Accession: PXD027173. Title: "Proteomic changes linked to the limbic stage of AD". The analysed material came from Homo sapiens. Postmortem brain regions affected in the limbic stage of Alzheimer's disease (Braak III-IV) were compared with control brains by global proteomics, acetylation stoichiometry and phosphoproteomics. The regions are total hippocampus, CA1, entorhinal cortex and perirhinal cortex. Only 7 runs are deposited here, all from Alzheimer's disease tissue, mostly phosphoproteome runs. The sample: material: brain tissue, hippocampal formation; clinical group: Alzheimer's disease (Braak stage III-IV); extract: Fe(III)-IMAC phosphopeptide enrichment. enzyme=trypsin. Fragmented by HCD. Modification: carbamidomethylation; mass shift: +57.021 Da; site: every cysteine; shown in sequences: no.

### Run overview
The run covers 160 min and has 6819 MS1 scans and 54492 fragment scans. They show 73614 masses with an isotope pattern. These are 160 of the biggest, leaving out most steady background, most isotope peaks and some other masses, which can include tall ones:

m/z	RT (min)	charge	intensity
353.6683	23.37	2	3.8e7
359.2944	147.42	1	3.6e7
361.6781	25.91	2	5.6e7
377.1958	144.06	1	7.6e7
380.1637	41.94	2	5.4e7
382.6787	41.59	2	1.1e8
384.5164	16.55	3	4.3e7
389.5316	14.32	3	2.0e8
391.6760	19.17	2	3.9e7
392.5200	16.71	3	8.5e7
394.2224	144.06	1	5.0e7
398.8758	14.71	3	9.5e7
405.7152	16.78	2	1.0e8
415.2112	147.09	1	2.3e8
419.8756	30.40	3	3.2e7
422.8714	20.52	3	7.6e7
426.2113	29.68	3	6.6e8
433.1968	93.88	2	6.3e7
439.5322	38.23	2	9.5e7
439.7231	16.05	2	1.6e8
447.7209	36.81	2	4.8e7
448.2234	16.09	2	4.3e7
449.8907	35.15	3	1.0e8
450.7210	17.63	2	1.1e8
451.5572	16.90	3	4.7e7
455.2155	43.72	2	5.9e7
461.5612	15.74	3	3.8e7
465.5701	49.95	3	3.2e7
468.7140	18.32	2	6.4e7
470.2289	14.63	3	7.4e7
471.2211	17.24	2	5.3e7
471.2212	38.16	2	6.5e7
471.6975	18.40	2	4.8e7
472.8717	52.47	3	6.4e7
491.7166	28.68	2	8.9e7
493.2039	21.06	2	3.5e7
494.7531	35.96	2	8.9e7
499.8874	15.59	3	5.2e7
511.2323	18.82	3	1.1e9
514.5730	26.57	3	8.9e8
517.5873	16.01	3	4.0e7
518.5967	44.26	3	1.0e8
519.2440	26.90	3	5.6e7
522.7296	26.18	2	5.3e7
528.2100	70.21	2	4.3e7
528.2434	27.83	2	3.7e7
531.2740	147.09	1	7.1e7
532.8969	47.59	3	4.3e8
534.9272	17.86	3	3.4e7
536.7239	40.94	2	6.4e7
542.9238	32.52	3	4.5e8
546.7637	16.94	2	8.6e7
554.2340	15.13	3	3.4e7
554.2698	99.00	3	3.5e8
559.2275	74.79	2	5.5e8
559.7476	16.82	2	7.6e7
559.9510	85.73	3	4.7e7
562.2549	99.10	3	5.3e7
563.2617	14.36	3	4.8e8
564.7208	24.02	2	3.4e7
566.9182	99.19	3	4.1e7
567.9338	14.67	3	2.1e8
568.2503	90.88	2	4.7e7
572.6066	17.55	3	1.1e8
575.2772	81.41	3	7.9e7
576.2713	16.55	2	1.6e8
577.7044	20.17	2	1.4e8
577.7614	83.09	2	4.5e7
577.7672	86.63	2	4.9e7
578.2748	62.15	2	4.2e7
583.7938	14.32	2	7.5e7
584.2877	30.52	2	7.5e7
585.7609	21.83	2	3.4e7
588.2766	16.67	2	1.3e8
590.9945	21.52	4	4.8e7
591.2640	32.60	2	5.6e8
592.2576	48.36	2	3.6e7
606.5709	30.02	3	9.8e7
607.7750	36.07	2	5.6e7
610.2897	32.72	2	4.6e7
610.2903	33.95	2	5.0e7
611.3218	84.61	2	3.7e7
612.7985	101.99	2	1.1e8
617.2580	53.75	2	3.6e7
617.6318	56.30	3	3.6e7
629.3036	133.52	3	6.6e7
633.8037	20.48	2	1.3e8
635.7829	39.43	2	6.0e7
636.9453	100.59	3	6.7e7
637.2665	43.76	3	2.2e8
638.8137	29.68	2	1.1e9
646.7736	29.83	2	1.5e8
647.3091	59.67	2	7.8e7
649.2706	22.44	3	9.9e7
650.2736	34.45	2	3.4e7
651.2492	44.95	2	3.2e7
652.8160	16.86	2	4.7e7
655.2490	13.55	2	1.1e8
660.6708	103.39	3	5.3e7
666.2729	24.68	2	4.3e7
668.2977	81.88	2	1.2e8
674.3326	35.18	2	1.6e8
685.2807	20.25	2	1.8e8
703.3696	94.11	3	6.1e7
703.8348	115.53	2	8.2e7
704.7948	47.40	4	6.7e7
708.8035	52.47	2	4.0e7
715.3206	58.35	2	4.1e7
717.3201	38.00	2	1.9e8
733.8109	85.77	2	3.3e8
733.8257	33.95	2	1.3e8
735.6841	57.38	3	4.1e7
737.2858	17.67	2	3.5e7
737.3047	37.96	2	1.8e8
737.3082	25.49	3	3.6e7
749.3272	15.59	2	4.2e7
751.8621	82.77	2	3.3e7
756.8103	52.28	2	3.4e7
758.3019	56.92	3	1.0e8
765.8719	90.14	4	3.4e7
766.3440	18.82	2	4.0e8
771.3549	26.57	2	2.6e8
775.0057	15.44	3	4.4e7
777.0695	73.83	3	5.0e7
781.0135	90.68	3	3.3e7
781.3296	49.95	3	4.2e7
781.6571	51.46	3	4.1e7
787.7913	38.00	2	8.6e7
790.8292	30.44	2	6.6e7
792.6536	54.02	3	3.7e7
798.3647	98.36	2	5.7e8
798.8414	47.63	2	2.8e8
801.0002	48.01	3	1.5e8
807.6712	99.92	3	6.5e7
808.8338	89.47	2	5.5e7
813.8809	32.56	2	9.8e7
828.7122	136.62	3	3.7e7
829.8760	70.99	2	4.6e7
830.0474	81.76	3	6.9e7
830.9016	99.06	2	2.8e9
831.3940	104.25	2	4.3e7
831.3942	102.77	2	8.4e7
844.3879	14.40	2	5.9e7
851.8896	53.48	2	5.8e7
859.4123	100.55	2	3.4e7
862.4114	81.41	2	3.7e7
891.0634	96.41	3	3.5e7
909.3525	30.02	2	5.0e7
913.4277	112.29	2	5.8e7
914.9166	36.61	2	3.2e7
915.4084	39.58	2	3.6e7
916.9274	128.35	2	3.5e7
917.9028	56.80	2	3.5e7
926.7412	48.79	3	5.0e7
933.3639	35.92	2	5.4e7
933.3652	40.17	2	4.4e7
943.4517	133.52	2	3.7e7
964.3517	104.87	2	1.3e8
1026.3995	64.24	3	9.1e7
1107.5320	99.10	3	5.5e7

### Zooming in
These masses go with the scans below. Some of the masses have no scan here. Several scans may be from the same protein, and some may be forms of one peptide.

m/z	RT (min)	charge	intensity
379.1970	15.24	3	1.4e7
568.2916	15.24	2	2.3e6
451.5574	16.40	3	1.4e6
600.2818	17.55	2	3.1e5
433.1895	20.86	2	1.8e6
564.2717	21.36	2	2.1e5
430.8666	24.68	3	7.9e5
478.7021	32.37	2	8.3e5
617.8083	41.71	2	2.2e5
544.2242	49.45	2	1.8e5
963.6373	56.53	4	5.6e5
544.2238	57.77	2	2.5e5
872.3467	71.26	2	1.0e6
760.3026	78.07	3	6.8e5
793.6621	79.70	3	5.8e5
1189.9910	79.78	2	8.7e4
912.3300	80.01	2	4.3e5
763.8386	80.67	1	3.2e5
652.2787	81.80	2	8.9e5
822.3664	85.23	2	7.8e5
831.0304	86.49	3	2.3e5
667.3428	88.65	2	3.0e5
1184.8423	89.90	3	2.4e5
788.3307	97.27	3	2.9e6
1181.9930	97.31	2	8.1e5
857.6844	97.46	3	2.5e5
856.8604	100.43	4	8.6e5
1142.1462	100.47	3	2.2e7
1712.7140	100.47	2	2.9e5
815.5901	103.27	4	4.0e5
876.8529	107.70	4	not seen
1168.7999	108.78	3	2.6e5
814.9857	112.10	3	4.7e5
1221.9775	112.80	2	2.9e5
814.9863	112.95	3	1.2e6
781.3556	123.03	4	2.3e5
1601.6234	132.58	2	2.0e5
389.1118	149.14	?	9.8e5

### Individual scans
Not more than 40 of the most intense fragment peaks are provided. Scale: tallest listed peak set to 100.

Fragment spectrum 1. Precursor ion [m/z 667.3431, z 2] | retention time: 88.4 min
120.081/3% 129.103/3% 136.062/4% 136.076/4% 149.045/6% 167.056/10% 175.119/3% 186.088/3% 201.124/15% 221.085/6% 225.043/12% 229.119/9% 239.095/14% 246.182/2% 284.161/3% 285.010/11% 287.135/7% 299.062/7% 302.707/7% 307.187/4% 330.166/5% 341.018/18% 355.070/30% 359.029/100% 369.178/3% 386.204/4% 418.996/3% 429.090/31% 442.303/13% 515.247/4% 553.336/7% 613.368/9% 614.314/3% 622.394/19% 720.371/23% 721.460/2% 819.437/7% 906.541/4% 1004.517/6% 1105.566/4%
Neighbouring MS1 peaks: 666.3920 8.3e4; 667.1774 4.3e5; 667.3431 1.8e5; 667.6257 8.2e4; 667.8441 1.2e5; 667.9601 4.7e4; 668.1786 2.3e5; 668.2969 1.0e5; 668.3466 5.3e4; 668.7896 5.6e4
Labelled peaks:
y2	246.182
y4	442.303
y6	720.371
y7	819.437
y9	1004.517
y10	1105.566
b2	229.119
b3	330.166
b5	515.247
b6	614.314
y1-H2O	129.103
y6-H3PO4	622.394
y7-H3PO4	721.460
y9-H3PO4	906.541
b4-H2O	369.178
a2	201.124
int TGQ	287.135
int TGQV	386.204
Ranked matches:
#1 DLTGQVPT[+79.9663]PVVK: 0.99
Protein: Microtubule-associated protein 1B (MAP1B, P46821)

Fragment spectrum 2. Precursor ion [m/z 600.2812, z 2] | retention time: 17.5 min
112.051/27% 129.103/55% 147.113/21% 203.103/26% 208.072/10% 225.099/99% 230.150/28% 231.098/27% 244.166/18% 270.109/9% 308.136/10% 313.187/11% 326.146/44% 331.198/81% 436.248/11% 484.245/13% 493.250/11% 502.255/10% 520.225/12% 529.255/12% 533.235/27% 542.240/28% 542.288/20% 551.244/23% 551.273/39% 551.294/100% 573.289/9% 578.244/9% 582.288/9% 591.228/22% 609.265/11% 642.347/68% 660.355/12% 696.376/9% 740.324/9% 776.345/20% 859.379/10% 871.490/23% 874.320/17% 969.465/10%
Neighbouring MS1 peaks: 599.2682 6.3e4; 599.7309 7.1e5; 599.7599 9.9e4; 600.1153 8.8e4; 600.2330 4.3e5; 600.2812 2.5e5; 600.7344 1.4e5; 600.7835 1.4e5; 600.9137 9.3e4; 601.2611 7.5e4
Labelled peaks:
y1	147.113
y6	740.324
y8	969.465
b2	231.098
y1-H2O	129.103
y6-H3PO4	642.347
y8-H3PO4	871.490
y8-H3PO4++	436.248
a2	203.103
precursor-H3PO4++	551.294
Ranked matches:
#1 TETKPS[+79.9663]VTEK: 0.65
#2 TETKPSVT[+79.9663]EK: 0.20
These differ only in where the modification sits.
Protein: Microtubule-associated protein 1B (MAP1B, P46821)

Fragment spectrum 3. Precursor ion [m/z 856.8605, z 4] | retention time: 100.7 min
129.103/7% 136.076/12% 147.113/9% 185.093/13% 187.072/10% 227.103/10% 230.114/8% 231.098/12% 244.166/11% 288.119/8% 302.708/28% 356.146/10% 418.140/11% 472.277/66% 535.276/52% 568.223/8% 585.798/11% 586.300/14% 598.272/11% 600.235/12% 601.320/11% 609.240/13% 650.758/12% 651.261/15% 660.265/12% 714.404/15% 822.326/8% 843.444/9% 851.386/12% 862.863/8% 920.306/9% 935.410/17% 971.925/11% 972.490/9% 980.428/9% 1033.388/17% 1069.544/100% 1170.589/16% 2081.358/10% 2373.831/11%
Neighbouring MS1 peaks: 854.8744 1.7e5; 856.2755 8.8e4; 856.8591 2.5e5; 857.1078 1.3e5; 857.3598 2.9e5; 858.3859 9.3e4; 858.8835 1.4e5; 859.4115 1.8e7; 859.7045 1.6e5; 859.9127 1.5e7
Labelled peaks:
y1	147.113
y4	472.277
y5	601.320
y6	714.404
y7	843.444
y8	972.490
y9	1069.544
y9++	535.276
y10	1170.589
y10++	585.798
y17++	980.428
b9	920.306
b10	1033.388
y1-H2O	129.103
y17-NH3++	971.925
b9-H3PO4	822.326
b10-H3PO4	935.410
int EG	187.072
int PE	227.103
int QT	230.114
int TE	231.098
int TEG	288.119
int PEE	356.146
int CEQ	418.140
int PEELE	598.272
y10++ isotope	586.300
Ranked matches:
#1 GPAES[+79.9663]PDEGITTTEGEGECEQTPEELEPVEK: 0.90
Protein: Microtubule-associated protein 1B (MAP1B, P46821)

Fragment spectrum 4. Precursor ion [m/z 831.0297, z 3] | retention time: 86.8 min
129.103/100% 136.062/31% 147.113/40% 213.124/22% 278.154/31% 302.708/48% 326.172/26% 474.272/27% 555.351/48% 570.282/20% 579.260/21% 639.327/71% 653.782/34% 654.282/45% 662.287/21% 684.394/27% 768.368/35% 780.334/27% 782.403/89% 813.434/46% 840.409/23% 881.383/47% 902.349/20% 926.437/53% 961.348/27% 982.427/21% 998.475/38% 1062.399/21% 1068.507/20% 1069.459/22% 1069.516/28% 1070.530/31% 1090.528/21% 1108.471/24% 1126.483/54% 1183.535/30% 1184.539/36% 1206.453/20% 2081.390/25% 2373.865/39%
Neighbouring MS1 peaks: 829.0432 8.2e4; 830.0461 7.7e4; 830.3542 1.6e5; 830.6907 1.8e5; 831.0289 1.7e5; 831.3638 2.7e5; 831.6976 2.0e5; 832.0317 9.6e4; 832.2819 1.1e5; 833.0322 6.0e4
Labelled peaks:
y1	147.113
y2	278.154
y4	579.260
y6	780.334
y7	881.383
y8	982.427
y9	1069.459
y10	1126.483
b5	555.351
b6	684.394
b7	813.434
b9	1070.530
y1-H2O	129.103
y10-H2O	1108.471
y12-H3PO4++	662.287
b4-NH3++	213.124
b10-H3PO4++	570.282
Ranked matches:
#1 KIAELEEEQS[+79.9663]QGSTTNSDWMK: 0.99
Protein: Microtubule-associated protein 1B (MAP1B, P46821)

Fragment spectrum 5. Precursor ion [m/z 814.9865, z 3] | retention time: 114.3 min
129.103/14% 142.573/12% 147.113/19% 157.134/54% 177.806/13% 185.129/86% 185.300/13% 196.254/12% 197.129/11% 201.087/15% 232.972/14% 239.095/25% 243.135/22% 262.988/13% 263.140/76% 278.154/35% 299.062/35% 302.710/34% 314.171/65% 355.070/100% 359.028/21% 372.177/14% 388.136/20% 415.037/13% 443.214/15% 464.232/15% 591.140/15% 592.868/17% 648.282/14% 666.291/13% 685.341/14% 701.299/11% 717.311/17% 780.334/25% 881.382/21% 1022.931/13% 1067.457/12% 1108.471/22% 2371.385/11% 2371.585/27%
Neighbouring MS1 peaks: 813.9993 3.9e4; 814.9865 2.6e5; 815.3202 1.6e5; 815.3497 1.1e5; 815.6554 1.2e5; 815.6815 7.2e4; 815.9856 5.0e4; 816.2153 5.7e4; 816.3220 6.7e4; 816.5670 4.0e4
Compared with scan 4, the neutral mass is about 48.13 Da lighter. The peaks in common include scan 4's y1, y2, y6 and y7.
Labelled peaks:
y1	147.113
y2	278.154
y3	464.232
y5	666.291
y6	780.334
y7	881.382
b2	185.129
b3	314.171
b6	685.341
y1-H2O	129.103
y5-H2O	648.282
y10-H3PO4	1108.471
a2	157.134
int ELE	372.177
int EEE	388.136
int AELE	443.214
Ranked matches:
#1 IAELEEEQS[+79.9663]QGS[+79.9663]TTNSDWMK: 0.70
#2 IAELEEEQS[+79.9663]QGST[+79.9663]TNSDWMK: 0.25
These differ only in where the modification sits.
Protein: Microtubule-associated protein 1B (MAP1B, P46821)

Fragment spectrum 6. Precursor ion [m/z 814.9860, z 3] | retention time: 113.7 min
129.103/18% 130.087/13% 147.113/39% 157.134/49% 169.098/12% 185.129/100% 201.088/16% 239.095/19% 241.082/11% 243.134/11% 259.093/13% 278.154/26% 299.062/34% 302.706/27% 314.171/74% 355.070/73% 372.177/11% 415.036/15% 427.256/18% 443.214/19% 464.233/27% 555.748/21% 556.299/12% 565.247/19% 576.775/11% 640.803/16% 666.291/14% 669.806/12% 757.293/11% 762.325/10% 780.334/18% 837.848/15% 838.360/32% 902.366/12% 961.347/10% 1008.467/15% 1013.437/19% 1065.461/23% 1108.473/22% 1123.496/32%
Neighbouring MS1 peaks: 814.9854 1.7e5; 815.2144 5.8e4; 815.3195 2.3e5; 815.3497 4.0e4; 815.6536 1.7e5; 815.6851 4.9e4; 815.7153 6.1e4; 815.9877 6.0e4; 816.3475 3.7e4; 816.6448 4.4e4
Labelled peaks:
y1	147.113
y2	278.154
y3	464.233
y5	666.291
y6	780.334
y7	961.347
b2	185.129
b3	314.171
b4	427.256
b5	556.299
y1-H2O	129.103
y1-NH3	130.087
y6-H2O	762.325
y10-H3PO4	1108.473
a2	157.134
int AE	201.088
int EE-H2O	241.082
int EL	243.134
int EE	259.093
int ELE	372.177
int AELE	443.214
Ranked matches:
#1 IAELEEEQS[+79.9663]QGSTT[+79.9663]NSDWMK: 0.45
#2 IAELEEEQS[+79.9663]QGS[+79.9663]TTNSDWMK: 0.35
#3 IAELEEEQS[+79.9663]QGST[+79.9663]TNSDWMK: 0.15
These differ only in where the modification sits.
Protein: Microtubule-associated protein 1B (MAP1B, P46821)

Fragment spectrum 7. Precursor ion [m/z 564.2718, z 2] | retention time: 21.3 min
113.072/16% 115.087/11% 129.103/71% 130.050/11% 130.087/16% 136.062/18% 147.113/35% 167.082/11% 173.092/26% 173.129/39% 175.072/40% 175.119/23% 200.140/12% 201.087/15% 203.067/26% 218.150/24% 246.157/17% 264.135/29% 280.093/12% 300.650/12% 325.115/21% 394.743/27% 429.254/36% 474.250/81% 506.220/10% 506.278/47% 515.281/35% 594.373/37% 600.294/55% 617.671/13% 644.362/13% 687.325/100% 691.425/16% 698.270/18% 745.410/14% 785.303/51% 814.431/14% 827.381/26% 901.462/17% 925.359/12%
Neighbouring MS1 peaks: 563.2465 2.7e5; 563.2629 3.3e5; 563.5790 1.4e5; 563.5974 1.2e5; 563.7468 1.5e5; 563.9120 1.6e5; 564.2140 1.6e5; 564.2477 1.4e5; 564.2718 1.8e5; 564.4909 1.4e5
Labelled peaks:
y1	147.113
y2	218.150
y6	644.362
y7	745.410
y1-H2O	129.103
y1-NH3	130.087
y2-H2O	200.140
y8-H3PO4	814.431
y9-H3PO4	901.462
precursor-H3PO4++	515.281
Ranked matches:
#1 KSS[+79.9663]TPLSEAK: 0.65
#2 KS[+79.9663]STPLSEAK: 0.25
#3 KSST[+79.9663]PLSEAK: 0.10
These differ only in where the modification sits.
Protein: Microtubule-associated protein 1B (MAP1B, P46821)

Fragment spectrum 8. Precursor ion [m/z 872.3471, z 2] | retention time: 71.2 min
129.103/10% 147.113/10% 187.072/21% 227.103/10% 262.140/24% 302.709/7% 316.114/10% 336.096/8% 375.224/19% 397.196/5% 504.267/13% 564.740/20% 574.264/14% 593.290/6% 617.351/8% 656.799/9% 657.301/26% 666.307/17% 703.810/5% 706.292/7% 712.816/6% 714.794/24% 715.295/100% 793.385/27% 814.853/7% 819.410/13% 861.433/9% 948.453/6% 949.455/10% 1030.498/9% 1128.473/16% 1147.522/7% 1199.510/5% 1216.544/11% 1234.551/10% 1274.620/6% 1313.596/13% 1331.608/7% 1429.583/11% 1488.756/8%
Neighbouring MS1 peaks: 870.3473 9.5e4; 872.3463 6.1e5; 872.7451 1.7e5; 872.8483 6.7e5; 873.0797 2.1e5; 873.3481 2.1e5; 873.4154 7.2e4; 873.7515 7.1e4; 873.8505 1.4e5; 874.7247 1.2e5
Labelled peaks:
y1	147.113
y2	262.140
y3	375.224
y4	504.267
y5	617.351
y7	819.410
y8	948.453
y12++	714.794
b2	187.072
b3	316.114
y1-H2O	129.103
Ranked matches:
#1 ADEPSS[+79.9663]EESDLEIDK: 0.50
#2 ADEPS[+79.9663]SEESDLEIDK: 0.45
These differ only in where the modification sits.
Protein: Putative protein FAM10A4 (ST13P4, Q8IZP2) (or a close relative)

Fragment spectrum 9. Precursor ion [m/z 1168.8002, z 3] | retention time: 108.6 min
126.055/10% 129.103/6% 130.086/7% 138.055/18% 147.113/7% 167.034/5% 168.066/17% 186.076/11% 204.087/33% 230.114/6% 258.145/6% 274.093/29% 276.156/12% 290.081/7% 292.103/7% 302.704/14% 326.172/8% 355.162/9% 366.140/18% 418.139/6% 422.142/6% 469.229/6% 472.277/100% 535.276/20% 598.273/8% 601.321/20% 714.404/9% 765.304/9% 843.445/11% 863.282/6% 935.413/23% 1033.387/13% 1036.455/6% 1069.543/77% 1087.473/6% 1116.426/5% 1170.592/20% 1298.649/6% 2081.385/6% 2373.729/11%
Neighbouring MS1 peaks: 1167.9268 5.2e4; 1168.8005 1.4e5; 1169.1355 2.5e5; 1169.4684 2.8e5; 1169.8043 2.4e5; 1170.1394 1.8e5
Relative to scan 3, the neutral mass is about 79.97 Da heavier. Shared peaks include scan 3's y1, y4, y5, y6, y7, y9, y9++ and y10.
Labelled peaks:
y1	147.113
y2	276.156
y4	472.277
y5	601.321
y6	714.404
y7	843.445
y9	1069.543
y9++	535.276
y10	1170.592
y11	1298.649
b4	355.162
b8	863.282
b10	1033.387
y1-H2O	129.103
y1-NH3	130.086
y2-H2O	258.145
b8-H3PO4	765.304
b10-H3PO4	935.413
b11-H3PO4	1036.455
b11-H2O	1116.426
int QT	230.114
int EC	290.081
int EPV	326.172
int CEQ	418.139
int PEEL	469.229
int PEELE	598.273
Ranked matches:
#1 GPAES[+79.9663]PDEGITTT[+79.9663]EGEGECEQTPEELEPVEK: 0.55
#2 GPAES[+79.9663]PDEGITT[+79.9663]TEGEGECEQTPEELEPVEK: 0.25
#3 GPAES[+79.9663]PDEGIT[+79.9663]TTEGEGECEQTPEELEPVEK: 0.05
These differ only in where the modification sits.
Protein: Microtubule-associated protein 1B (MAP1B, P46821)

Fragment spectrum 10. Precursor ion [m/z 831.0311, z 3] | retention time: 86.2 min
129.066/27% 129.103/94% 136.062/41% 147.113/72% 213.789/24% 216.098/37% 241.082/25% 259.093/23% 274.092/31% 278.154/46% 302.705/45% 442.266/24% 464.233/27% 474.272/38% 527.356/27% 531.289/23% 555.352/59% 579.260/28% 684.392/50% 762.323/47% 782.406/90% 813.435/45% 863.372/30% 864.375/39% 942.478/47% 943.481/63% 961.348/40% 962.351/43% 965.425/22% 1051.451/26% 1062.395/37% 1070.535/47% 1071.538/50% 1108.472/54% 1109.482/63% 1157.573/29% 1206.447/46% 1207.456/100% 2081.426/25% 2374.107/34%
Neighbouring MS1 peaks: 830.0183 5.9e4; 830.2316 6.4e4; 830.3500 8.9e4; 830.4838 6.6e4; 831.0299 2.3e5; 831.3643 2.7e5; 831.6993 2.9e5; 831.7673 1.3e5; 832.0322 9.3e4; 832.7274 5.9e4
The same precursor as scan 4. A modification may sit on another residue here, which would move the fragments between the two sites. Recurring here: that scan's b5, b6, b7, b9, y1, y2 and y4.
Labelled peaks:
y1	147.113
y2	278.154
y3	464.233
y4	579.260
y7	961.348
y8	1062.395
y10	1206.447
b4	442.266
b5	555.352
b6	684.392
b7	813.435
b8	942.478
b9	1070.535
b10	1157.573
y1-H2O	129.103
y6-H3PO4	762.323
y7-H3PO4	863.372
y9-H3PO4	1051.451
y10-H3PO4	1108.472
a5	527.356
int QS	216.098
int EE-H2O	241.082
int EE	259.093
y7 isotope	962.351
b9 isotope	1071.538
y10-H3PO4 isotope	1109.482
Ranked matches:
#1 KIAELEEEQSQGSTTNS[+79.9663]DWMK: 0.99
Protein: Microtubule-associated protein 1B (MAP1B, P46821)

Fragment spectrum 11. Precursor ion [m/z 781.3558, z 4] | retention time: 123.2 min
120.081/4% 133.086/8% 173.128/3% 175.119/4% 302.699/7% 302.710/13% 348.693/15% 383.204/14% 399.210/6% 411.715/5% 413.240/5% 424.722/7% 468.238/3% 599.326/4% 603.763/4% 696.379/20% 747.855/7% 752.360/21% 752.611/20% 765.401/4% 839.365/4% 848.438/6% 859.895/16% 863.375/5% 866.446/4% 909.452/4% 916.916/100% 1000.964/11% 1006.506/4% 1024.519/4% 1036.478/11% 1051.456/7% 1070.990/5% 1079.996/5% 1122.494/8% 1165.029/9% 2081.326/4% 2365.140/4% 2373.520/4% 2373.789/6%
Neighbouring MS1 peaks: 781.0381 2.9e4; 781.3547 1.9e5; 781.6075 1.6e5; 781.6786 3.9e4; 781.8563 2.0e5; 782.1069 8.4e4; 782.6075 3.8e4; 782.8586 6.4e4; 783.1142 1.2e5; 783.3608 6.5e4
Labelled peaks:
y1	175.119
y3	399.210
y5	599.326
y6	696.379
y6++	348.693
y7	863.375
y9	1051.456
y10	1122.494
y7-H3PO4	765.401
y7-H3PO4++	383.204
y8-H3PO4	866.446
y10-H3PO4	1024.519
Ranked matches:
#1 AT[+79.9663]VVVEATEPEPSGSIANPAASTS[+79.9663]PSLSHR: 0.40
#2 ATVVVEAT[+79.9663]EPEPSGSIANPAASTS[+79.9663]PSLSHR: 0.20
#3 ATVVVEATEPEPSGS[+79.9663]IANPAASTS[+79.9663]PSLSHR: 0.15
#4 ATVVVEATEPEPS[+79.9663]GSIANPAASTS[+79.9663]PSLSHR: 0.15
These differ only in where the modification sits.
Protein: Microtubule-associated protein 1B (MAP1B, P46821)

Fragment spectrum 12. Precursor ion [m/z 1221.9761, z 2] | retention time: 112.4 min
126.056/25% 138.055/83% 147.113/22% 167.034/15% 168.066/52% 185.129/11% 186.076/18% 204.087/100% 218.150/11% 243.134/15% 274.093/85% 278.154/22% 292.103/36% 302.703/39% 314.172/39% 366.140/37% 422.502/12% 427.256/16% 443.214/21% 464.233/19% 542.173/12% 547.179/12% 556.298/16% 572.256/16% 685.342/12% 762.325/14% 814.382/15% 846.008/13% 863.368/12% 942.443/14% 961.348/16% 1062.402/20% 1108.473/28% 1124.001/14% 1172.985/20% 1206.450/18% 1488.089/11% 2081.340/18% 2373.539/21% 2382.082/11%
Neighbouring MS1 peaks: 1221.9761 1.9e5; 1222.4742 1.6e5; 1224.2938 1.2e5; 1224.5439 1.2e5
Compared with scan 10, the neutral mass is about 48.13 Da lighter. Shared peaks include scan 10's y1, y2, y3, y7, y8 and y10.
Labelled peaks:
y1	147.113
y2	278.154
y3	464.233
y7	961.348
y8	1062.402
y10	1206.450
b2	185.129
b3	314.172
b4	427.256
b5	556.298
b6	685.342
b7	814.382
b8	942.443
y6-H3PO4	762.325
y7-H3PO4	863.368
y10-H3PO4	1108.473
precursor-H3PO4++	1172.985
int AELE	443.214
Ranked matches:
#1 IAELEEEQS[+79.9663]QGSTTNS[+79.9663]DWMK: 0.98
Protein: Microtubule-associated protein 1B (MAP1B, P46821)

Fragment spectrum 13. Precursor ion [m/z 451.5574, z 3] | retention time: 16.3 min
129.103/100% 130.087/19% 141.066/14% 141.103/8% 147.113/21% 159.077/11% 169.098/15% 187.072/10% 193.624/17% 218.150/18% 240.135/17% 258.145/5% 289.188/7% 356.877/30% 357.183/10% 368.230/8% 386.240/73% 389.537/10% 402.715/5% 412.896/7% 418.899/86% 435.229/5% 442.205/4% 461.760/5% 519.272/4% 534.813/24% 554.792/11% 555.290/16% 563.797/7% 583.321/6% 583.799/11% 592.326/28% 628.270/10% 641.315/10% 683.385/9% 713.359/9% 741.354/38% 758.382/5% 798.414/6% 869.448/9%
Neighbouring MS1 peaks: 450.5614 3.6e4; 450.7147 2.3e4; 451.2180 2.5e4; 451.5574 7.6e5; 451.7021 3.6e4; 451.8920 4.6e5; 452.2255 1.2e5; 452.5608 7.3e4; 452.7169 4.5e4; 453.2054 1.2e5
Labelled peaks:
y1	147.113
y2	218.150
y3	289.188
y4	386.240
y4++	193.624
y10++	583.799
y10+++	389.537
y11++	641.315
b2	187.072
y1-H2O	129.103
y1-NH3	130.087
y4-H2O	368.230
y10-H3PO4++	534.813
y11-H3PO4++	592.326
b6-H3PO4	628.270
b7-H3PO4	741.354
b8-H3PO4	869.448
b8-H3PO4++	435.229
b10-H3PO4++	519.272
b11-H3PO4++	554.792
a2	159.077
precursor-H3PO4+++	418.899
int PA-CO	141.103
int PA	169.098
int PAA	240.135
Ranked matches:
#1 ADSRES[+79.9663]LKPAAK: 0.80
#2 ADS[+79.9663]RESLKPAAK: 0.20
These differ only in where the modification sits.
Protein: Microtubule-associated protein 1B (MAP1B, P46821)

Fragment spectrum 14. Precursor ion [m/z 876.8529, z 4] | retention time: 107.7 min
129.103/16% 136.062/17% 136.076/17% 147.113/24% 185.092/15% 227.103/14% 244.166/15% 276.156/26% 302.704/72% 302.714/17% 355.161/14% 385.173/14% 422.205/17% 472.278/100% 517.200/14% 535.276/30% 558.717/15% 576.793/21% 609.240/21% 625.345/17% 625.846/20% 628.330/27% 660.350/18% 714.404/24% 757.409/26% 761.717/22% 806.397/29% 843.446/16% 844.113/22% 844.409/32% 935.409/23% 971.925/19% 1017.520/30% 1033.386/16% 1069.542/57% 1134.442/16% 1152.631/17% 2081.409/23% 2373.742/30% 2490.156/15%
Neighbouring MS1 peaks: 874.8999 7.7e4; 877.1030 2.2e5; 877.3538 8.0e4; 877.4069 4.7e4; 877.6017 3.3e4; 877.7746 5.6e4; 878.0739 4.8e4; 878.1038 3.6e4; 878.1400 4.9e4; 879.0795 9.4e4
Compared with scan 3, this peptide measures about 79.97 Da heavier. The peaks in common include scan 3's b10, y1, y4, y6, y7, y9 and y9++.
Labelled peaks:
y1	147.113
y2	276.156
y4	472.278
y6	714.404
y7	843.446
y9	1069.542
y9++	535.276
b4	355.161
b10	1033.386
b11	1134.442
y1-H2O	129.103
y10-H3PO4++	576.793
b10-H3PO4	935.409
Ranked matches:
#1 GPAES[+79.9663]PDEGITTTEGEGECEQT[+79.9663]PEELEPVEK: 0.75
Protein: Microtubule-associated protein 1B (MAP1B, P46821), if the peptide is right

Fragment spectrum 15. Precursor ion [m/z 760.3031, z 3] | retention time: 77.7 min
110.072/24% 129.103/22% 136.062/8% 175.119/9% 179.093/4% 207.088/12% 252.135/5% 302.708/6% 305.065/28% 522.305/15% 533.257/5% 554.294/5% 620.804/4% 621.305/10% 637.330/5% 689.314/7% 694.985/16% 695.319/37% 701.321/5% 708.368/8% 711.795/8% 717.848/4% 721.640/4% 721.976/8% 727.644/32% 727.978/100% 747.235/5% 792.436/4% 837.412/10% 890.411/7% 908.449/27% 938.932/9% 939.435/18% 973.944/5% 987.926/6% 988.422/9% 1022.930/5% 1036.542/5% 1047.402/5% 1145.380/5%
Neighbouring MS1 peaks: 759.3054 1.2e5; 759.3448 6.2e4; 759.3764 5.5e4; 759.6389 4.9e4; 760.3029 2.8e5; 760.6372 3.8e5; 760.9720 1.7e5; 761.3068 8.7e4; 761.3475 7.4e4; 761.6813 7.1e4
Labelled peaks:
y1	175.119
y4	522.305
y5	637.330
y6	708.368
y7	837.412
y8	908.449
y9	1036.542
y10++	554.294
y17++	987.926
b2	305.065
b6	747.235
y13-H3PO4++	717.848
y16-H3PO4++	890.411
y17-H3PO4++	938.932
b2-H3PO4	207.088
b10-H3PO4	1145.380
precursor-H3PO4+++	727.644
Imm-H	110.072
y17-H3PO4++ isotope	939.435
y17++ isotope	988.422
Ranked matches:
#1 HS[+79.9663]PTEDEES[+79.9663]AKAEADAYIR: 0.98
Protein: Microtubule-associated protein 1B (MAP1B, P46821)

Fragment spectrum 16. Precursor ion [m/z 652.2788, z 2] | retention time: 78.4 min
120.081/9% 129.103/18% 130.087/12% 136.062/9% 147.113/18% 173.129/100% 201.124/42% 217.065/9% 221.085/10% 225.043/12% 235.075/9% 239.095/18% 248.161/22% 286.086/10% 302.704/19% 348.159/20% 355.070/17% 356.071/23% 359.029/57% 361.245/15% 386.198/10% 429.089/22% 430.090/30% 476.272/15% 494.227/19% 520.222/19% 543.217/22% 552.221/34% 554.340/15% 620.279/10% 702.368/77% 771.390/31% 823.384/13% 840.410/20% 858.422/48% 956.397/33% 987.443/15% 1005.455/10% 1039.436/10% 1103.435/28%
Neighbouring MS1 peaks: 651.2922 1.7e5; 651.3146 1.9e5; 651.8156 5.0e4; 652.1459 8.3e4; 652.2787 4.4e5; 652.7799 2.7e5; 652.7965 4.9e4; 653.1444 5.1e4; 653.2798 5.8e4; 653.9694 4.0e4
Labelled peaks:
y1	147.113
y2	248.161
y3	361.245
y4	476.272
y6	702.368
y8	956.397
y9	1103.435
y9++	552.221
b2	201.124
b3	348.159
y1-H2O	129.103
y1-NH3	130.087
y7-H3PO4	771.390
y7-H3PO4++	386.198
y8-H3PO4	858.422
y9-H3PO4	1005.455
y9-CH4SO	1039.436
y9-CH4SO++	520.222
y9-H2O++	543.217
a2	173.129
precursor-CH4SO++	620.279
int M[+15.9949]S-H2O	217.065
int M[+15.9949]S	235.075
Ranked matches:
#1 SLM[+15.9949]SS[+79.9663]PEDLTK: 0.99
Protein: Microtubule-associated protein 1B (MAP1B, P46821)

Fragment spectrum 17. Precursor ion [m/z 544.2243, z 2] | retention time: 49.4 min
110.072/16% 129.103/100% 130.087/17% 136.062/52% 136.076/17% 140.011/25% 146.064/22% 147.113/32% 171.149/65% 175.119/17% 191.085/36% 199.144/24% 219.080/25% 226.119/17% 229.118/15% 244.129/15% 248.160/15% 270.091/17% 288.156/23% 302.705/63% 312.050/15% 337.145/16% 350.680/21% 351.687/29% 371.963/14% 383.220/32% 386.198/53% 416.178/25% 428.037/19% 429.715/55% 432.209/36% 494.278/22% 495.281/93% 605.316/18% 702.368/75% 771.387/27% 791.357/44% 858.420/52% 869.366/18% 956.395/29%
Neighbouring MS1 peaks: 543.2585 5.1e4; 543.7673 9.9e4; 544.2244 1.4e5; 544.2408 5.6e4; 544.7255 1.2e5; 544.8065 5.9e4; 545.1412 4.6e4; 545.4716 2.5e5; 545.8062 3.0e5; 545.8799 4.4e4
Relative to scan 16, the neutral mass is about 216.11 Da lighter. Shared peaks include that scan's y1, y2, y6 and y8.
Labelled peaks:
y1	147.113
y2	248.160
y5	605.316
y6	702.368
y6++	351.687
y7	869.366
y8	956.395
b2	219.080
y1-H2O	129.103
y1-NH3	130.087
y7-H3PO4	771.387
y7-H3PO4++	386.198
y8-H3PO4	858.420
y8-H3PO4++	429.715
a2	191.085
Ranked matches:
#1 MSS[+79.9663]PEDLTK: 0.99
Protein: Microtubule-associated protein 1B (MAP1B, P46821)

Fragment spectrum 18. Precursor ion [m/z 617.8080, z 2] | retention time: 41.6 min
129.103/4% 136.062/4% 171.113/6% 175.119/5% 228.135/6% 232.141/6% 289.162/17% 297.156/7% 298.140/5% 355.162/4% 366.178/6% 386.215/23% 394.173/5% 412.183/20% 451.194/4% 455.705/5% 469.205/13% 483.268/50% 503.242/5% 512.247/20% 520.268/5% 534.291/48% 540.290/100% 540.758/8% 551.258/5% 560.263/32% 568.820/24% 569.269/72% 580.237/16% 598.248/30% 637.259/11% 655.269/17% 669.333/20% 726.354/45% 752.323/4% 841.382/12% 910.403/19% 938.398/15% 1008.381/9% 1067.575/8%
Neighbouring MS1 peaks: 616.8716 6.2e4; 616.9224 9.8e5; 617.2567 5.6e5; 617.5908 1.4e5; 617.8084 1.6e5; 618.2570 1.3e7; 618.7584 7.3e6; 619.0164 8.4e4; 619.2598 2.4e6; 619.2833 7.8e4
Labelled peaks:
y1-H2O	129.103
precursor-H3PO4++	568.820
Ranked matches:
#1 PS[+79.9663]PVKAEVAEK: 0.50
#2 KRFAY[+79.9663]LSGGR: 0.10
The fragments do not clearly separate these candidates.
Protein: Microtubule-associated protein 1B (MAP1B, P46821), if the peptide is right

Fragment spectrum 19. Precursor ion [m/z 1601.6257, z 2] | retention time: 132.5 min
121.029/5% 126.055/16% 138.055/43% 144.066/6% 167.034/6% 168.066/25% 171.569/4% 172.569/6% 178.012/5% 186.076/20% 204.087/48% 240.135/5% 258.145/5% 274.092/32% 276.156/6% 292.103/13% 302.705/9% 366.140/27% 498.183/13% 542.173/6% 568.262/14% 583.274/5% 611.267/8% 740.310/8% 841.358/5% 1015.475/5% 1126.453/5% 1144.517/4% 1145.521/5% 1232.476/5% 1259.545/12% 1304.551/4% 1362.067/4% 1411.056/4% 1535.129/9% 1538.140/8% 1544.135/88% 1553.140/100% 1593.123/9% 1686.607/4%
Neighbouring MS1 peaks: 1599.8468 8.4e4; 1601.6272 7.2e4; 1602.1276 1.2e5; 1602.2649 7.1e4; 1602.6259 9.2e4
Labelled peaks:
y2	276.156
y4	568.262
y7	841.358
y14	1686.607
b5	498.183
b6	611.267
b7	740.310
b9	1015.475
b10	1144.517
b11	1259.545
y2-H2O	258.145
y10-H3PO4	1126.453
a3	240.135
a6	583.274
precursor-NH3++	1593.123
b10 isotope	1145.521
Ranked matches:
#1 [-17.0265]-QGVDDIEKFEDEGAGFEESS[+79.9663]ETGDYEEK: 0.55
#2 [-17.0265]-QGVDDIEKFEDEGAGFEES[+79.9663]SETGDYEEK: 0.35
These differ only in where the modification sits.
Protein: Microtubule-associated protein 1B (MAP1B, P46821)

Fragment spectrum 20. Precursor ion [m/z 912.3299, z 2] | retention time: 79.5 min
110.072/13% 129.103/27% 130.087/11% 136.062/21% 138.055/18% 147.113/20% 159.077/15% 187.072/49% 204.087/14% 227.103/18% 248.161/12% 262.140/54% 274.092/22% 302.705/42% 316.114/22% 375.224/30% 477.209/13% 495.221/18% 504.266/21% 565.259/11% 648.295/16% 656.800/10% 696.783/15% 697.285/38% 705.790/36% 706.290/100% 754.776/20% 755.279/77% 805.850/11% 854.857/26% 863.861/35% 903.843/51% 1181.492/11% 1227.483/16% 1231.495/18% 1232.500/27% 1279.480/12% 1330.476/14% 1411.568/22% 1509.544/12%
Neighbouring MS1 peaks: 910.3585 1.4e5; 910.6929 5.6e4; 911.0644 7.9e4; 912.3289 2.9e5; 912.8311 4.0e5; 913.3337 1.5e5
Labelled peaks:
y1	147.113
y2	262.140
y3	375.224
y4	504.266
y12++	754.776
b2	187.072
b3	316.114
y1-H2O	129.103
y1-NH3	130.087
y12-H3PO4++	705.790
a2	159.077
Ranked matches:
#1 ADEPS[+79.9663]SEES[+79.9663]DLEIDK: 0.45
#2 ADEPSS[+79.9663]EES[+79.9663]DLEIDK: 0.35
#3 ADEPS[+79.9663]S[+79.9663]EESDLEIDK: 0.10
These differ only in where the modification sits.
Protein: Putative protein FAM10A4 (ST13P4, Q8IZP2) (or a close relative)

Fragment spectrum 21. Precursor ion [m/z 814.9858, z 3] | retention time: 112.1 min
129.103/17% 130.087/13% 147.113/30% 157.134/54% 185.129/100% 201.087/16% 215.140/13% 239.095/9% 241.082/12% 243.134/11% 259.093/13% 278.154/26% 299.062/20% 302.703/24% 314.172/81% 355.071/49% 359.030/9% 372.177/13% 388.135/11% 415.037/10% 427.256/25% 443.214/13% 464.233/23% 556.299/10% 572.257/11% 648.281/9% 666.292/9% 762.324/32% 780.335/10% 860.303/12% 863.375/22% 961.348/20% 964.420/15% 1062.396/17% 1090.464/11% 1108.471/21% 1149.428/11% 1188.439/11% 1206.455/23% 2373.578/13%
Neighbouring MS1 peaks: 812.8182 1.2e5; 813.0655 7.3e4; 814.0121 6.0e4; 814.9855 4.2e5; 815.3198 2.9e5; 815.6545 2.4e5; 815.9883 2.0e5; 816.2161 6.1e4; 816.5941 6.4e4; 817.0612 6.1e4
The same neutral mass as scan 12, in a different charge state and at about the same time. Shared peaks include that scan's b4, b5, y1, y2, y3, y7, y8 and y10.
Labelled peaks:
y1	147.113
y2	278.154
y3	464.233
y6	860.303
y7	961.348
y8	1062.396
y9	1149.428
y10	1206.455
b2	185.129
b3	314.172
b4	427.256
b5	556.299
y1-H2O	129.103
y1-NH3	130.087
y5-H3PO4	648.281
y6-H3PO4	762.324
y7-H3PO4	863.375
y8-H3PO4	964.420
y10-H3PO4	1108.471
y10-H2O	1188.439
a2	157.134
int AE	201.087
int EL-CO	215.140
int EE-H2O	241.082
int EL	243.134
int EE	259.093
int ELE	372.177
int EEE	388.135
int AELE	443.214
Ranked matches:
#1 IAELEEEQS[+79.9663]QGSTTNS[+79.9663]DWMK: 0.75
#2 IAELEEEQS[+79.9663]QGSTT[+79.9663]NSDWMK: 0.25
These differ only in where the modification sits.
Protein: Microtubule-associated protein 1B (MAP1B, P46821)

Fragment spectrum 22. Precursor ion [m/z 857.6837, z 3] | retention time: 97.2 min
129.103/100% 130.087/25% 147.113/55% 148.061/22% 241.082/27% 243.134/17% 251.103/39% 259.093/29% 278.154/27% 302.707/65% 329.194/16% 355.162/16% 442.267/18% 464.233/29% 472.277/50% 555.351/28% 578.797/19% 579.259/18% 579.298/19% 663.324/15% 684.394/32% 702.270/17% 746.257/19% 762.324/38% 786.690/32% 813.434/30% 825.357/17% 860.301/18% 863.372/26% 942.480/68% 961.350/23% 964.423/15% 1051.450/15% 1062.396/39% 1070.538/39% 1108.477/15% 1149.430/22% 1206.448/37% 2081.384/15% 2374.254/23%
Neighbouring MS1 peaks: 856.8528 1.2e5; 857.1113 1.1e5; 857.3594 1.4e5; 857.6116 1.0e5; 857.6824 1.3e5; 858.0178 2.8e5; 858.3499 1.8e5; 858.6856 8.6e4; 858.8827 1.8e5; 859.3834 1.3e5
Against scan 10, the neutral mass is about 79.96 Da heavier. Recurring here: that scan's b9, y1, y2, y3, y4, y7, y8 and y10.
Labelled peaks:
y1	147.113
y2	278.154
y3	464.233
y4	579.259
y5	746.257
y6	860.301
y7	961.350
y8	1062.396
y9	1149.430
y10	1206.448
b4	442.267
b5	555.351
b6	684.394
b7	813.434
b8	942.480
b9	1070.538
y1-H2O	129.103
y1-NH3	130.087
y6-H3PO4	762.324
y7-H3PO4	863.372
y8-H3PO4	964.423
y9-H3PO4	1051.450
y10-H3PO4	1108.477
y12-H3PO4++	702.270
int EE-H2O	241.082
int EL	243.134
int EE	259.093
Ranked matches:
#1 KIAELEEEQS[+79.9663]QGSTTNS[+79.9663]DWMK: 0.99
Protein: Microtubule-associated protein 1B (MAP1B, P46821)

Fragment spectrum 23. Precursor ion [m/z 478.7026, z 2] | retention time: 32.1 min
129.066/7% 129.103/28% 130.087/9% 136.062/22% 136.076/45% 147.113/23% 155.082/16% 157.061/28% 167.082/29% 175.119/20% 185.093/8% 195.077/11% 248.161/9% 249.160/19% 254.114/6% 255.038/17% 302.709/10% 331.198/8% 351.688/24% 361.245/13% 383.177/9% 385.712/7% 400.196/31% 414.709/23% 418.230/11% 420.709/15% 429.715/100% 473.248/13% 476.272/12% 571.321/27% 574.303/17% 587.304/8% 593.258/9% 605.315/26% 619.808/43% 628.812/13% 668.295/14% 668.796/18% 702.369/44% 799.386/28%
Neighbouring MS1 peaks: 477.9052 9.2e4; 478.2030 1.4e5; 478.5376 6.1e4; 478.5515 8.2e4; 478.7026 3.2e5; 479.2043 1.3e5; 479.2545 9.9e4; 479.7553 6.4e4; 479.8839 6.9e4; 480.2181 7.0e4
Against scan 17, the neutral mass is about 131.04 Da lighter. The peaks in common include that scan's y1, y2, y5, y6 and y6++.
Labelled peaks:
y1	147.113
y2	248.161
y3	361.245
y4	476.272
y5	605.315
y6	702.369
y6++	351.688
b2	255.038
y1-H2O	129.103
y1-NH3	130.087
y5-H2O	587.304
b2-H3PO4	157.061
b3-H3PO4	254.114
precursor-H3PO4++	429.715
Ranked matches:
#1 SS[+79.9663]PEDLTK: 0.80
#2 S[+79.9663]SPEDLTK: 0.20
These differ only in where the modification sits.
Protein: Microtubule-associated protein 1B (MAP1B, P46821)

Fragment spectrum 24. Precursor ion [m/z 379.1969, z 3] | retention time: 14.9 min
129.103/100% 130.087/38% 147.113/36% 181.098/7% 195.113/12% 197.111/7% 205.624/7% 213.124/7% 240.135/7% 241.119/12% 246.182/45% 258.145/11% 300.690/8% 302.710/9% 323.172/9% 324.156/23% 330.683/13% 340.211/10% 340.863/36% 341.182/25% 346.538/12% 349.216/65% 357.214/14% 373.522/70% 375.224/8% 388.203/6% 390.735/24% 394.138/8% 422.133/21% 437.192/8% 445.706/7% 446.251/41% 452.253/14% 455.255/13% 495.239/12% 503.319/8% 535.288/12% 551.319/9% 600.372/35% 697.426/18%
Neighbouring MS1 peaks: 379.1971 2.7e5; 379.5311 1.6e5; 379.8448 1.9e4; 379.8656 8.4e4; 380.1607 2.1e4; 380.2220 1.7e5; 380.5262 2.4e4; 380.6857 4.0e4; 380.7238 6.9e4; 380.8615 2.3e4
Labelled peaks:
y1	147.113
y2	246.182
y3	375.224
y4	503.319
y5	600.372
y5++	300.690
y6	697.426
y6++	349.216
b2	258.145
b7++	445.706
b8++	495.239
y1-H2O	129.103
y1-NH3	130.087
y3-H2O	357.214
y6-H2O++	340.211
y7-H3PO4++	390.735
y8-H3PO4++	455.255
b2-H2O	240.135
b2-NH3	241.119
b3-H3PO4	341.182
b3-NH3	422.133
b5-H3PO4	535.288
b7-NH3++	437.192
b8-H3PO4++	446.251
precursor-H3PO4+++	346.538
precursor-NH3+++	373.522
int PP	195.113
int PPKE	452.253
int PPKEV	551.319
Ranked matches:
#1 KET[+79.9663]PPKEVK: 0.99
Protein: Microtubule-associated protein 1B (MAP1B, P46821)

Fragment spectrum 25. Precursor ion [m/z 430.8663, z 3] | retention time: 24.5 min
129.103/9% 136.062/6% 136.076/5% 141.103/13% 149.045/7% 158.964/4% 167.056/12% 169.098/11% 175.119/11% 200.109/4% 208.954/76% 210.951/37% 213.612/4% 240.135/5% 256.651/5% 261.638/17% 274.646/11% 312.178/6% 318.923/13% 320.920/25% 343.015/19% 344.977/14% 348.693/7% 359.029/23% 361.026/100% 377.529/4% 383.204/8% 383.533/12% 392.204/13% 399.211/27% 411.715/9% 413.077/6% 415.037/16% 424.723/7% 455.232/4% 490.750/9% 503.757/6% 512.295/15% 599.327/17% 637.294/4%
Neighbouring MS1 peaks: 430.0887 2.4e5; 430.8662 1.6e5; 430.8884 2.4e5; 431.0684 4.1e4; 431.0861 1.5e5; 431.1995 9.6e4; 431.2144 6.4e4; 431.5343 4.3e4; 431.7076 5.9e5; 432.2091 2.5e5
Labelled peaks:
y1	175.119
y2	312.178
y3	399.211
y3++	200.109
y4	512.295
y4++	256.651
y5	599.327
y6++	348.693
b2	169.098
b3	240.135
y7-H3PO4++	383.204
a2	141.103
Ranked matches:
#1 PAASTS[+79.9663]PSLSHR: 0.80
#2 PAAS[+79.9663]TSPSLSHR: 0.10
These differ only in where the modification sits.
Protein: Microtubule-associated protein 1B (MAP1B, P46821)

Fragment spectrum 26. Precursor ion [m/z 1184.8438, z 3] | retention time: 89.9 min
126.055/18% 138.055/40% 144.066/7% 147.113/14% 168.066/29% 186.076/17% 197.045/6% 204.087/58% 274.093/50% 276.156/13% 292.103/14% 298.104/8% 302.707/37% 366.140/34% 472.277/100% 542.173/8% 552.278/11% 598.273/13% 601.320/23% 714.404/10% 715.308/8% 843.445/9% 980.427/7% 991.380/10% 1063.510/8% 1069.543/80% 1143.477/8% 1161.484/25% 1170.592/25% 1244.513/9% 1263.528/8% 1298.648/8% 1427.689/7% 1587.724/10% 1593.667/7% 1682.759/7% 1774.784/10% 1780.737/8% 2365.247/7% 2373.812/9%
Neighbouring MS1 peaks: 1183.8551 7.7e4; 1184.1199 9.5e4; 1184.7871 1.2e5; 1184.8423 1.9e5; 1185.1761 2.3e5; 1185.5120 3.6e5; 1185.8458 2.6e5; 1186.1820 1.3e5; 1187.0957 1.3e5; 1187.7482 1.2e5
Compared with scan 3, this peptide measures about 128.10 Da heavier. Shared peaks include that scan's y1, y4, y5, y6, y7, y9, y10 and y17++. Moved by the same mass: scan 3's b10 to 1161.484 (b11 here).
Labelled peaks:
y1	147.113
y2	276.156
y4	472.277
y5	601.320
y6	714.404
y7	843.445
y9	1069.543
y10	1170.592
y11	1298.648
y12	1427.689
y13	1587.724
y17++	980.427
b9	991.380
b11	1161.484
b15	1593.667
b6-H3PO4	552.278
b11-H3PO4	1063.510
b11-H2O	1143.477
b12-H2O	1244.513
int PEELE	598.273
Ranked matches:
#1 KGPAES[+79.9663]PDEGITTTEGEGECEQTPEELEPVEK: 0.90
Protein: Microtubule-associated protein 1B (MAP1B, P46821)

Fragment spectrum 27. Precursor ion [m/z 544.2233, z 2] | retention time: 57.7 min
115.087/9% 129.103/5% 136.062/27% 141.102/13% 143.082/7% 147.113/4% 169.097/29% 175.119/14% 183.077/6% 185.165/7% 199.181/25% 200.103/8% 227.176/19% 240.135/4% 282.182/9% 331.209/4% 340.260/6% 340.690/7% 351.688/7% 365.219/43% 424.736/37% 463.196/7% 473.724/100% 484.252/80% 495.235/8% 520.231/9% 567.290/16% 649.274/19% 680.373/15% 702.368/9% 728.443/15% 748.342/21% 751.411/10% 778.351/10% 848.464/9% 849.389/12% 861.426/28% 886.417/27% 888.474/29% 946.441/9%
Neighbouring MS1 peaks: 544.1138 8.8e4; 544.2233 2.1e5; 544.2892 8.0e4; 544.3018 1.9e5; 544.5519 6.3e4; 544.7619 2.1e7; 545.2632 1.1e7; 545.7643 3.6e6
Labelled peaks:
y1	147.113
y6	702.368
y6++	351.688
y1-H2O	129.103
precursor-H3PO4++	495.235
Ranked matches:
#1 MSS[+79.9663]PEDLTK: 0.25
#2 MS[+79.9663]SPEDLTK: 0.15
These differ only in where the modification sits.
Protein: Microtubule-associated protein 1B (MAP1B, P46821), if the peptide is right

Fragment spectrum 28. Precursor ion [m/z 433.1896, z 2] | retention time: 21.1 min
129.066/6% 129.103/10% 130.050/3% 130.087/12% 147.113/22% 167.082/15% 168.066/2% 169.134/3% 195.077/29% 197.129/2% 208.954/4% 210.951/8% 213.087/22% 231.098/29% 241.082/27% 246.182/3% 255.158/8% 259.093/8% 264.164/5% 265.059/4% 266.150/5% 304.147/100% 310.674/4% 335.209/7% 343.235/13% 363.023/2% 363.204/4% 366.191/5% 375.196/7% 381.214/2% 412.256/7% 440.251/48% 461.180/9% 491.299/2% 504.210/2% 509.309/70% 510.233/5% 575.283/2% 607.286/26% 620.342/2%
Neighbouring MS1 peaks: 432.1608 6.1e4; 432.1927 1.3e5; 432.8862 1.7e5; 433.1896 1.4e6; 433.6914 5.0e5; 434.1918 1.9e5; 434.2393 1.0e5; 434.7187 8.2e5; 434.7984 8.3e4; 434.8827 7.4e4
Labelled peaks:
y1	147.113
y2	246.182
y3	343.235
y4	510.233
y5	607.286
y5++	304.147
b2	259.093
y1-H2O	129.103
y1-NH3	130.087
y4-H3PO4	412.256
y5-H3PO4	509.309
y5-H3PO4++	255.158
b2-H2O	241.082
a2	231.098
int PV-CO	169.134
int PV	197.129
int PS[+79.9663]	265.059
int PS[+79.9663]PV	461.180
Ranked matches:
#1 EEPS[+79.9663]PVK: 0.99
Protein: Microtubule-associated protein 1B (MAP1B, P46821)

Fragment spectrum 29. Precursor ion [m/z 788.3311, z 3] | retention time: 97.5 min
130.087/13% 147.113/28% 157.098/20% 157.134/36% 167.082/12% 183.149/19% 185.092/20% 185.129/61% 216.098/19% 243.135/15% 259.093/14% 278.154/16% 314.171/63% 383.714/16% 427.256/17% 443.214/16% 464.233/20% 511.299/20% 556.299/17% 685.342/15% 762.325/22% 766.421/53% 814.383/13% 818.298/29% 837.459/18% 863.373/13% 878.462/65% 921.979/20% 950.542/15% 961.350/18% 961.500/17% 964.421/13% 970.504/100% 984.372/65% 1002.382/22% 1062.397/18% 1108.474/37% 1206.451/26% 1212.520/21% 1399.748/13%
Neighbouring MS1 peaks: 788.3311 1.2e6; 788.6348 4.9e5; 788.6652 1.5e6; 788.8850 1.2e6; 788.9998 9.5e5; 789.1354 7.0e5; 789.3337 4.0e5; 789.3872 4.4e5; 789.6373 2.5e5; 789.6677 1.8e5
Compared with scan 12, the neutral mass is about 79.97 Da lighter. Recurring here: scan 12's b6, b7, y1, y2, y3, y7, y8 and y10.
Labelled peaks:
y1	147.113
y2	278.154
y3	464.233
y7	961.350
y8	1062.397
y10	1206.451
b2	185.129
b3	314.171
b4	427.256
b5	556.299
b6	685.342
b7	814.383
y1-NH3	130.087
y6-H3PO4	762.325
y7-H3PO4	863.373
y8-H3PO4	964.421
y10-H3PO4	1108.474
a2	157.134
int QS	216.098
int EL	243.135
int EE	259.093
int AELE	443.214
Ranked matches:
#1 IAELEEEQSQGSTTNS[+79.9663]DWMK: 0.98
Protein: Microtubule-associated protein 1B (MAP1B, P46821)

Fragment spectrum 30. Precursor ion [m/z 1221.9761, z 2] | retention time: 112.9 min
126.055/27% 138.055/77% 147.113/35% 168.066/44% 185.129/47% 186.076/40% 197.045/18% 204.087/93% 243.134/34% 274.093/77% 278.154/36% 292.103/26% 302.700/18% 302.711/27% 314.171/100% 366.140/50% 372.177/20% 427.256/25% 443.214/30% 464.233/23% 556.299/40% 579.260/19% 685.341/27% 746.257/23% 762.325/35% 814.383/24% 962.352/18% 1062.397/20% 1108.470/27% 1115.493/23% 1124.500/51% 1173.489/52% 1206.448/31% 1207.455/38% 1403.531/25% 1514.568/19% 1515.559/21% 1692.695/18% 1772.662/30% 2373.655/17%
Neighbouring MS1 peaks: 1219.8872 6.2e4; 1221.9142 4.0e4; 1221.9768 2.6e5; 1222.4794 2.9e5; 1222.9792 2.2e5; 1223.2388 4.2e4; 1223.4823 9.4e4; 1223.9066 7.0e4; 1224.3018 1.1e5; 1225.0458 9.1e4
The same precursor as scan 12. The peaks in common include scan 12's b5, b6, b7, y1, y2, y3, y8 and y10.
Labelled peaks:
y1	147.113
y2	278.154
y3	464.233
y4	579.260
y5	746.257
y8	1062.397
y10	1206.448
b2	185.129
b3	314.171
b4	427.256
b5	556.299
b6	685.341
b7	814.383
y6-H3PO4	762.325
y10-H3PO4	1108.470
y12-H3PO4	1403.531
int ELE	372.177
int AELE	443.214
y10 isotope	1207.455
Ranked matches:
#1 IAELEEEQS[+79.9663]QGSTTNS[+79.9663]DWMK: 0.98
Protein: Microtubule-associated protein 1B (MAP1B, P46821)

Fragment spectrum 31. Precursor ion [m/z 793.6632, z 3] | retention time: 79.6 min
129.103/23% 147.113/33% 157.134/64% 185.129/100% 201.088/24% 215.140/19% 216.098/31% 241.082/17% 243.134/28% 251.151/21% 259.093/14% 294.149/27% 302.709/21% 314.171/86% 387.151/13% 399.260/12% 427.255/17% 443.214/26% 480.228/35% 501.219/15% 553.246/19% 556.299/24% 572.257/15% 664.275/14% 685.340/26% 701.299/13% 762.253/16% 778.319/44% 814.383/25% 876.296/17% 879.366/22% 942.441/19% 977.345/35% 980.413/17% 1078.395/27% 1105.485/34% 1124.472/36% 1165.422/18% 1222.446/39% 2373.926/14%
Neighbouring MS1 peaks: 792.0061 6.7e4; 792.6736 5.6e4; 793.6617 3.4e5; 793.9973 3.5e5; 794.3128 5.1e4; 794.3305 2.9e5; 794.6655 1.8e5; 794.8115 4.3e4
Against scan 29, the neutral mass is about 16.00 Da heavier. Recurring here: scan 29's b2, b3, b4, b5, b6, b7 and y1. Shifted by that mass: scan 29's y2 to 294.149, y3 to 480.228, y7 to 977.345, y8 to 1078.395, y10 to 1222.446.
Labelled peaks:
y1	147.113
y2	294.149
y3	480.228
y5	762.253
y6	876.296
y7	977.345
y8	1078.395
y9	1165.422
y10	1222.446
b2	185.129
b3	314.171
b4	427.255
b5	556.299
b6	685.340
b7	814.383
b8	942.441
y1-H2O	129.103
y5-H3PO4	664.275
y6-H3PO4	778.319
y7-H3PO4	879.366
y8-H3PO4	980.413
y10-H3PO4	1124.472
a2	157.134
a4	399.260
int AE	201.088
int EL-CO	215.140
int QS	216.098
int EE-H2O	241.082
int EL	243.134
int EE	259.093
int EEQ	387.151
int AELE	443.214
int ELEE	501.219
Ranked matches:
#1 IAELEEEQSQGSTTNS[+79.9663]DWM[+15.9949]K: 0.99
Protein: Microtubule-associated protein 1B (MAP1B, P46821)

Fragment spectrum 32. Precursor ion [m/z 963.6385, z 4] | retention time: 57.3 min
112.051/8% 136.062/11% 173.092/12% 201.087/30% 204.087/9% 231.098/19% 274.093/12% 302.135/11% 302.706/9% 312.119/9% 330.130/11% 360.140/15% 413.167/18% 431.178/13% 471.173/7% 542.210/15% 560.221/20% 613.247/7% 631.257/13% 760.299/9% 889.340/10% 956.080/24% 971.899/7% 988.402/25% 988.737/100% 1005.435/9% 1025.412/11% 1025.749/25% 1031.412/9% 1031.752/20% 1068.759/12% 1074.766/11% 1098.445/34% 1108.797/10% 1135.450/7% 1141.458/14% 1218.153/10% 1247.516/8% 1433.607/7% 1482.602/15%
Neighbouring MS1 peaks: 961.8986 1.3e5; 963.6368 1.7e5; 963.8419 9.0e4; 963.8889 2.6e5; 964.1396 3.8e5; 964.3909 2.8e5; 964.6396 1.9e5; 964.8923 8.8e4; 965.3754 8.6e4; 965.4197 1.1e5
Labelled peaks:
y9	1005.435
y26+++	988.402
y27+++	1031.412
b2	201.087
b3	302.135
b4	431.178
b5	560.221
b6	631.257
b7	760.299
b8	889.340
b4-H2O	413.167
b5-H2O	542.210
b6-H2O	613.247
a2	173.092
int EEA-H2O	312.119
int EEA	330.130
int ETE	360.140
int PEED	471.173
y27+++ isotope	1031.752
Ranked matches:
#1 AETEEAEEPEEDGEEHVCVSASKHS[+79.9663]PTEDEESAK: 0.40
#2 AETEEAEEPEEDGEEHVCVSAS[+79.9663]KHSPTEDEESAK: 0.10
#3 AETEEAEEPEEDGEEHVCVS[+79.9663]ASKHSPTEDEESAK: 0.10
These differ only in where the modification sits.
Protein: Microtubule-associated protein 1B (MAP1B, P46821), if the peptide is right

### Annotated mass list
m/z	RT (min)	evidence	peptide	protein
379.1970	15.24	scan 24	KET[+79.9663]PPKEVK	MAP1B
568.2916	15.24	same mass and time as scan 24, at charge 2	KET[+79.9663]PPKEVK	MAP1B
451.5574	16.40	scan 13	ADSRES[+79.9663]LKPAAK (site uncertain)	MAP1B
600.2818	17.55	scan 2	TETKPS[+79.9663]VTEK (site uncertain)	MAP1B
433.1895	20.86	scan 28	EEPS[+79.9663]PVK	MAP1B
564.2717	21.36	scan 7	KSS[+79.9663]TPLSEAK (site uncertain)	MAP1B
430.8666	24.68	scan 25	PAASTS[+79.9663]PSLSHR (site uncertain)	MAP1B
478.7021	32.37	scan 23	SS[+79.9663]PEDLTK (site uncertain)	MAP1B
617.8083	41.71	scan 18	PS[+79.9663]PVKAEVAEK (uncertain)	MAP1B, if the peptide is right
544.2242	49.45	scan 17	MSS[+79.9663]PEDLTK	MAP1B
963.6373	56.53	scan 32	AETEEAEEPEEDGEEHVCVSASKHS[+79.9663]PTEDEESAK (only a guess)	MAP1B, if the peptide is right
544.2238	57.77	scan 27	MSS[+79.9663]PEDLTK (only a guess)	MAP1B, if the peptide is right
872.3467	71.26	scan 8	ADEPSS[+79.9663]EESDLEIDK (site uncertain)	ST13P4 (or a close relative)
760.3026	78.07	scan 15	HS[+79.9663]PTEDEES[+79.9663]AKAEADAYIR	MAP1B
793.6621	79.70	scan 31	IAELEEEQSQGSTTNS[+79.9663]DWM[+15.9949]K	MAP1B
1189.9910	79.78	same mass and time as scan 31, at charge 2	IAELEEEQSQGSTTNS[+79.9663]DWM[+15.9949]K	MAP1B
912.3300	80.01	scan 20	ADEPS[+79.9663]SEES[+79.9663]DLEIDK (site uncertain)	ST13P4 (or a close relative)
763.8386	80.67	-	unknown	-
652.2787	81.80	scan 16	SLM[+15.9949]SS[+79.9663]PEDLTK	MAP1B
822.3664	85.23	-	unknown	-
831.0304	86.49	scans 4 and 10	KIAELEEEQS[+79.9663]QGSTTNSDWMK	MAP1B
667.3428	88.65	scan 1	DLTGQVPT[+79.9663]PVVK	MAP1B
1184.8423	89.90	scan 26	KGPAES[+79.9663]PDEGITTTEGEGECEQTPEELEPVEK	MAP1B
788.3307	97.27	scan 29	IAELEEEQSQGSTTNS[+79.9663]DWMK	MAP1B
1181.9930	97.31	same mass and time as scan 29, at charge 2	IAELEEEQSQGSTTNS[+79.9663]DWMK	MAP1B
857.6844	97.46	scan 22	KIAELEEEQS[+79.9663]QGSTTNS[+79.9663]DWMK	MAP1B
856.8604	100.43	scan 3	GPAES[+79.9663]PDEGITTTEGEGECEQTPEELEPVEK	MAP1B
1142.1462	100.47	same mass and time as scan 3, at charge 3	GPAES[+79.9663]PDEGITTTEGEGECEQTPEELEPVEK	MAP1B
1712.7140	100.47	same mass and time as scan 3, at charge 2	GPAES[+79.9663]PDEGITTTEGEGECEQTPEELEPVEK	MAP1B
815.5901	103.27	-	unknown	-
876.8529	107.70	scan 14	GPAES[+79.9663]PDEGITTTEGEGECEQT[+79.9663]PEELEPVEK (uncertain)	MAP1B, if the peptide is right
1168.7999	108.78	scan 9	GPAES[+79.9663]PDEGITTT[+79.9663]EGEGECEQTPEELEPVEK (site uncertain)	MAP1B
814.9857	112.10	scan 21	IAELEEEQS[+79.9663]QGSTTNS[+79.9663]DWMK (site uncertain)	MAP1B
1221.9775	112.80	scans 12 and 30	IAELEEEQS[+79.9663]QGSTTNS[+79.9663]DWMK	MAP1B
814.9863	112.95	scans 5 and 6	IAELEEEQS[+79.9663]QGS[+79.9663]TTNSDWMK (site uncertain)	MAP1B
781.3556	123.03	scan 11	AT[+79.9663]VVVEATEPEPSGSIANPAASTS[+79.9663]PSLSHR (site uncertain)	MAP1B
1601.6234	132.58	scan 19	[-17.0265]-QGVDDIEKFEDEGAGFEESS[+79.9663]ETGDYEEK (site uncertain)	MAP1B
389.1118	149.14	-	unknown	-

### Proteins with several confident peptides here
- Scans 1, 2, 3, 4, 5, 6, 7, 9, 10, 11, 12, 13, 15, 16, 17, 19, 21, 22, 23, 24, 25, 26, 28, 29, 30 and 31: 17 peptides of Microtubule-associated protein 1B (MAP1B, P46821). These scans cover residues 2-31, 327-347, 520-531, 539-550, 596-605, 611-617, 702-710, 741-750, 828-838, 886-945 and 969-987 of its 2468 residues. Scans 14, 18, 27 and 32 may belong here too.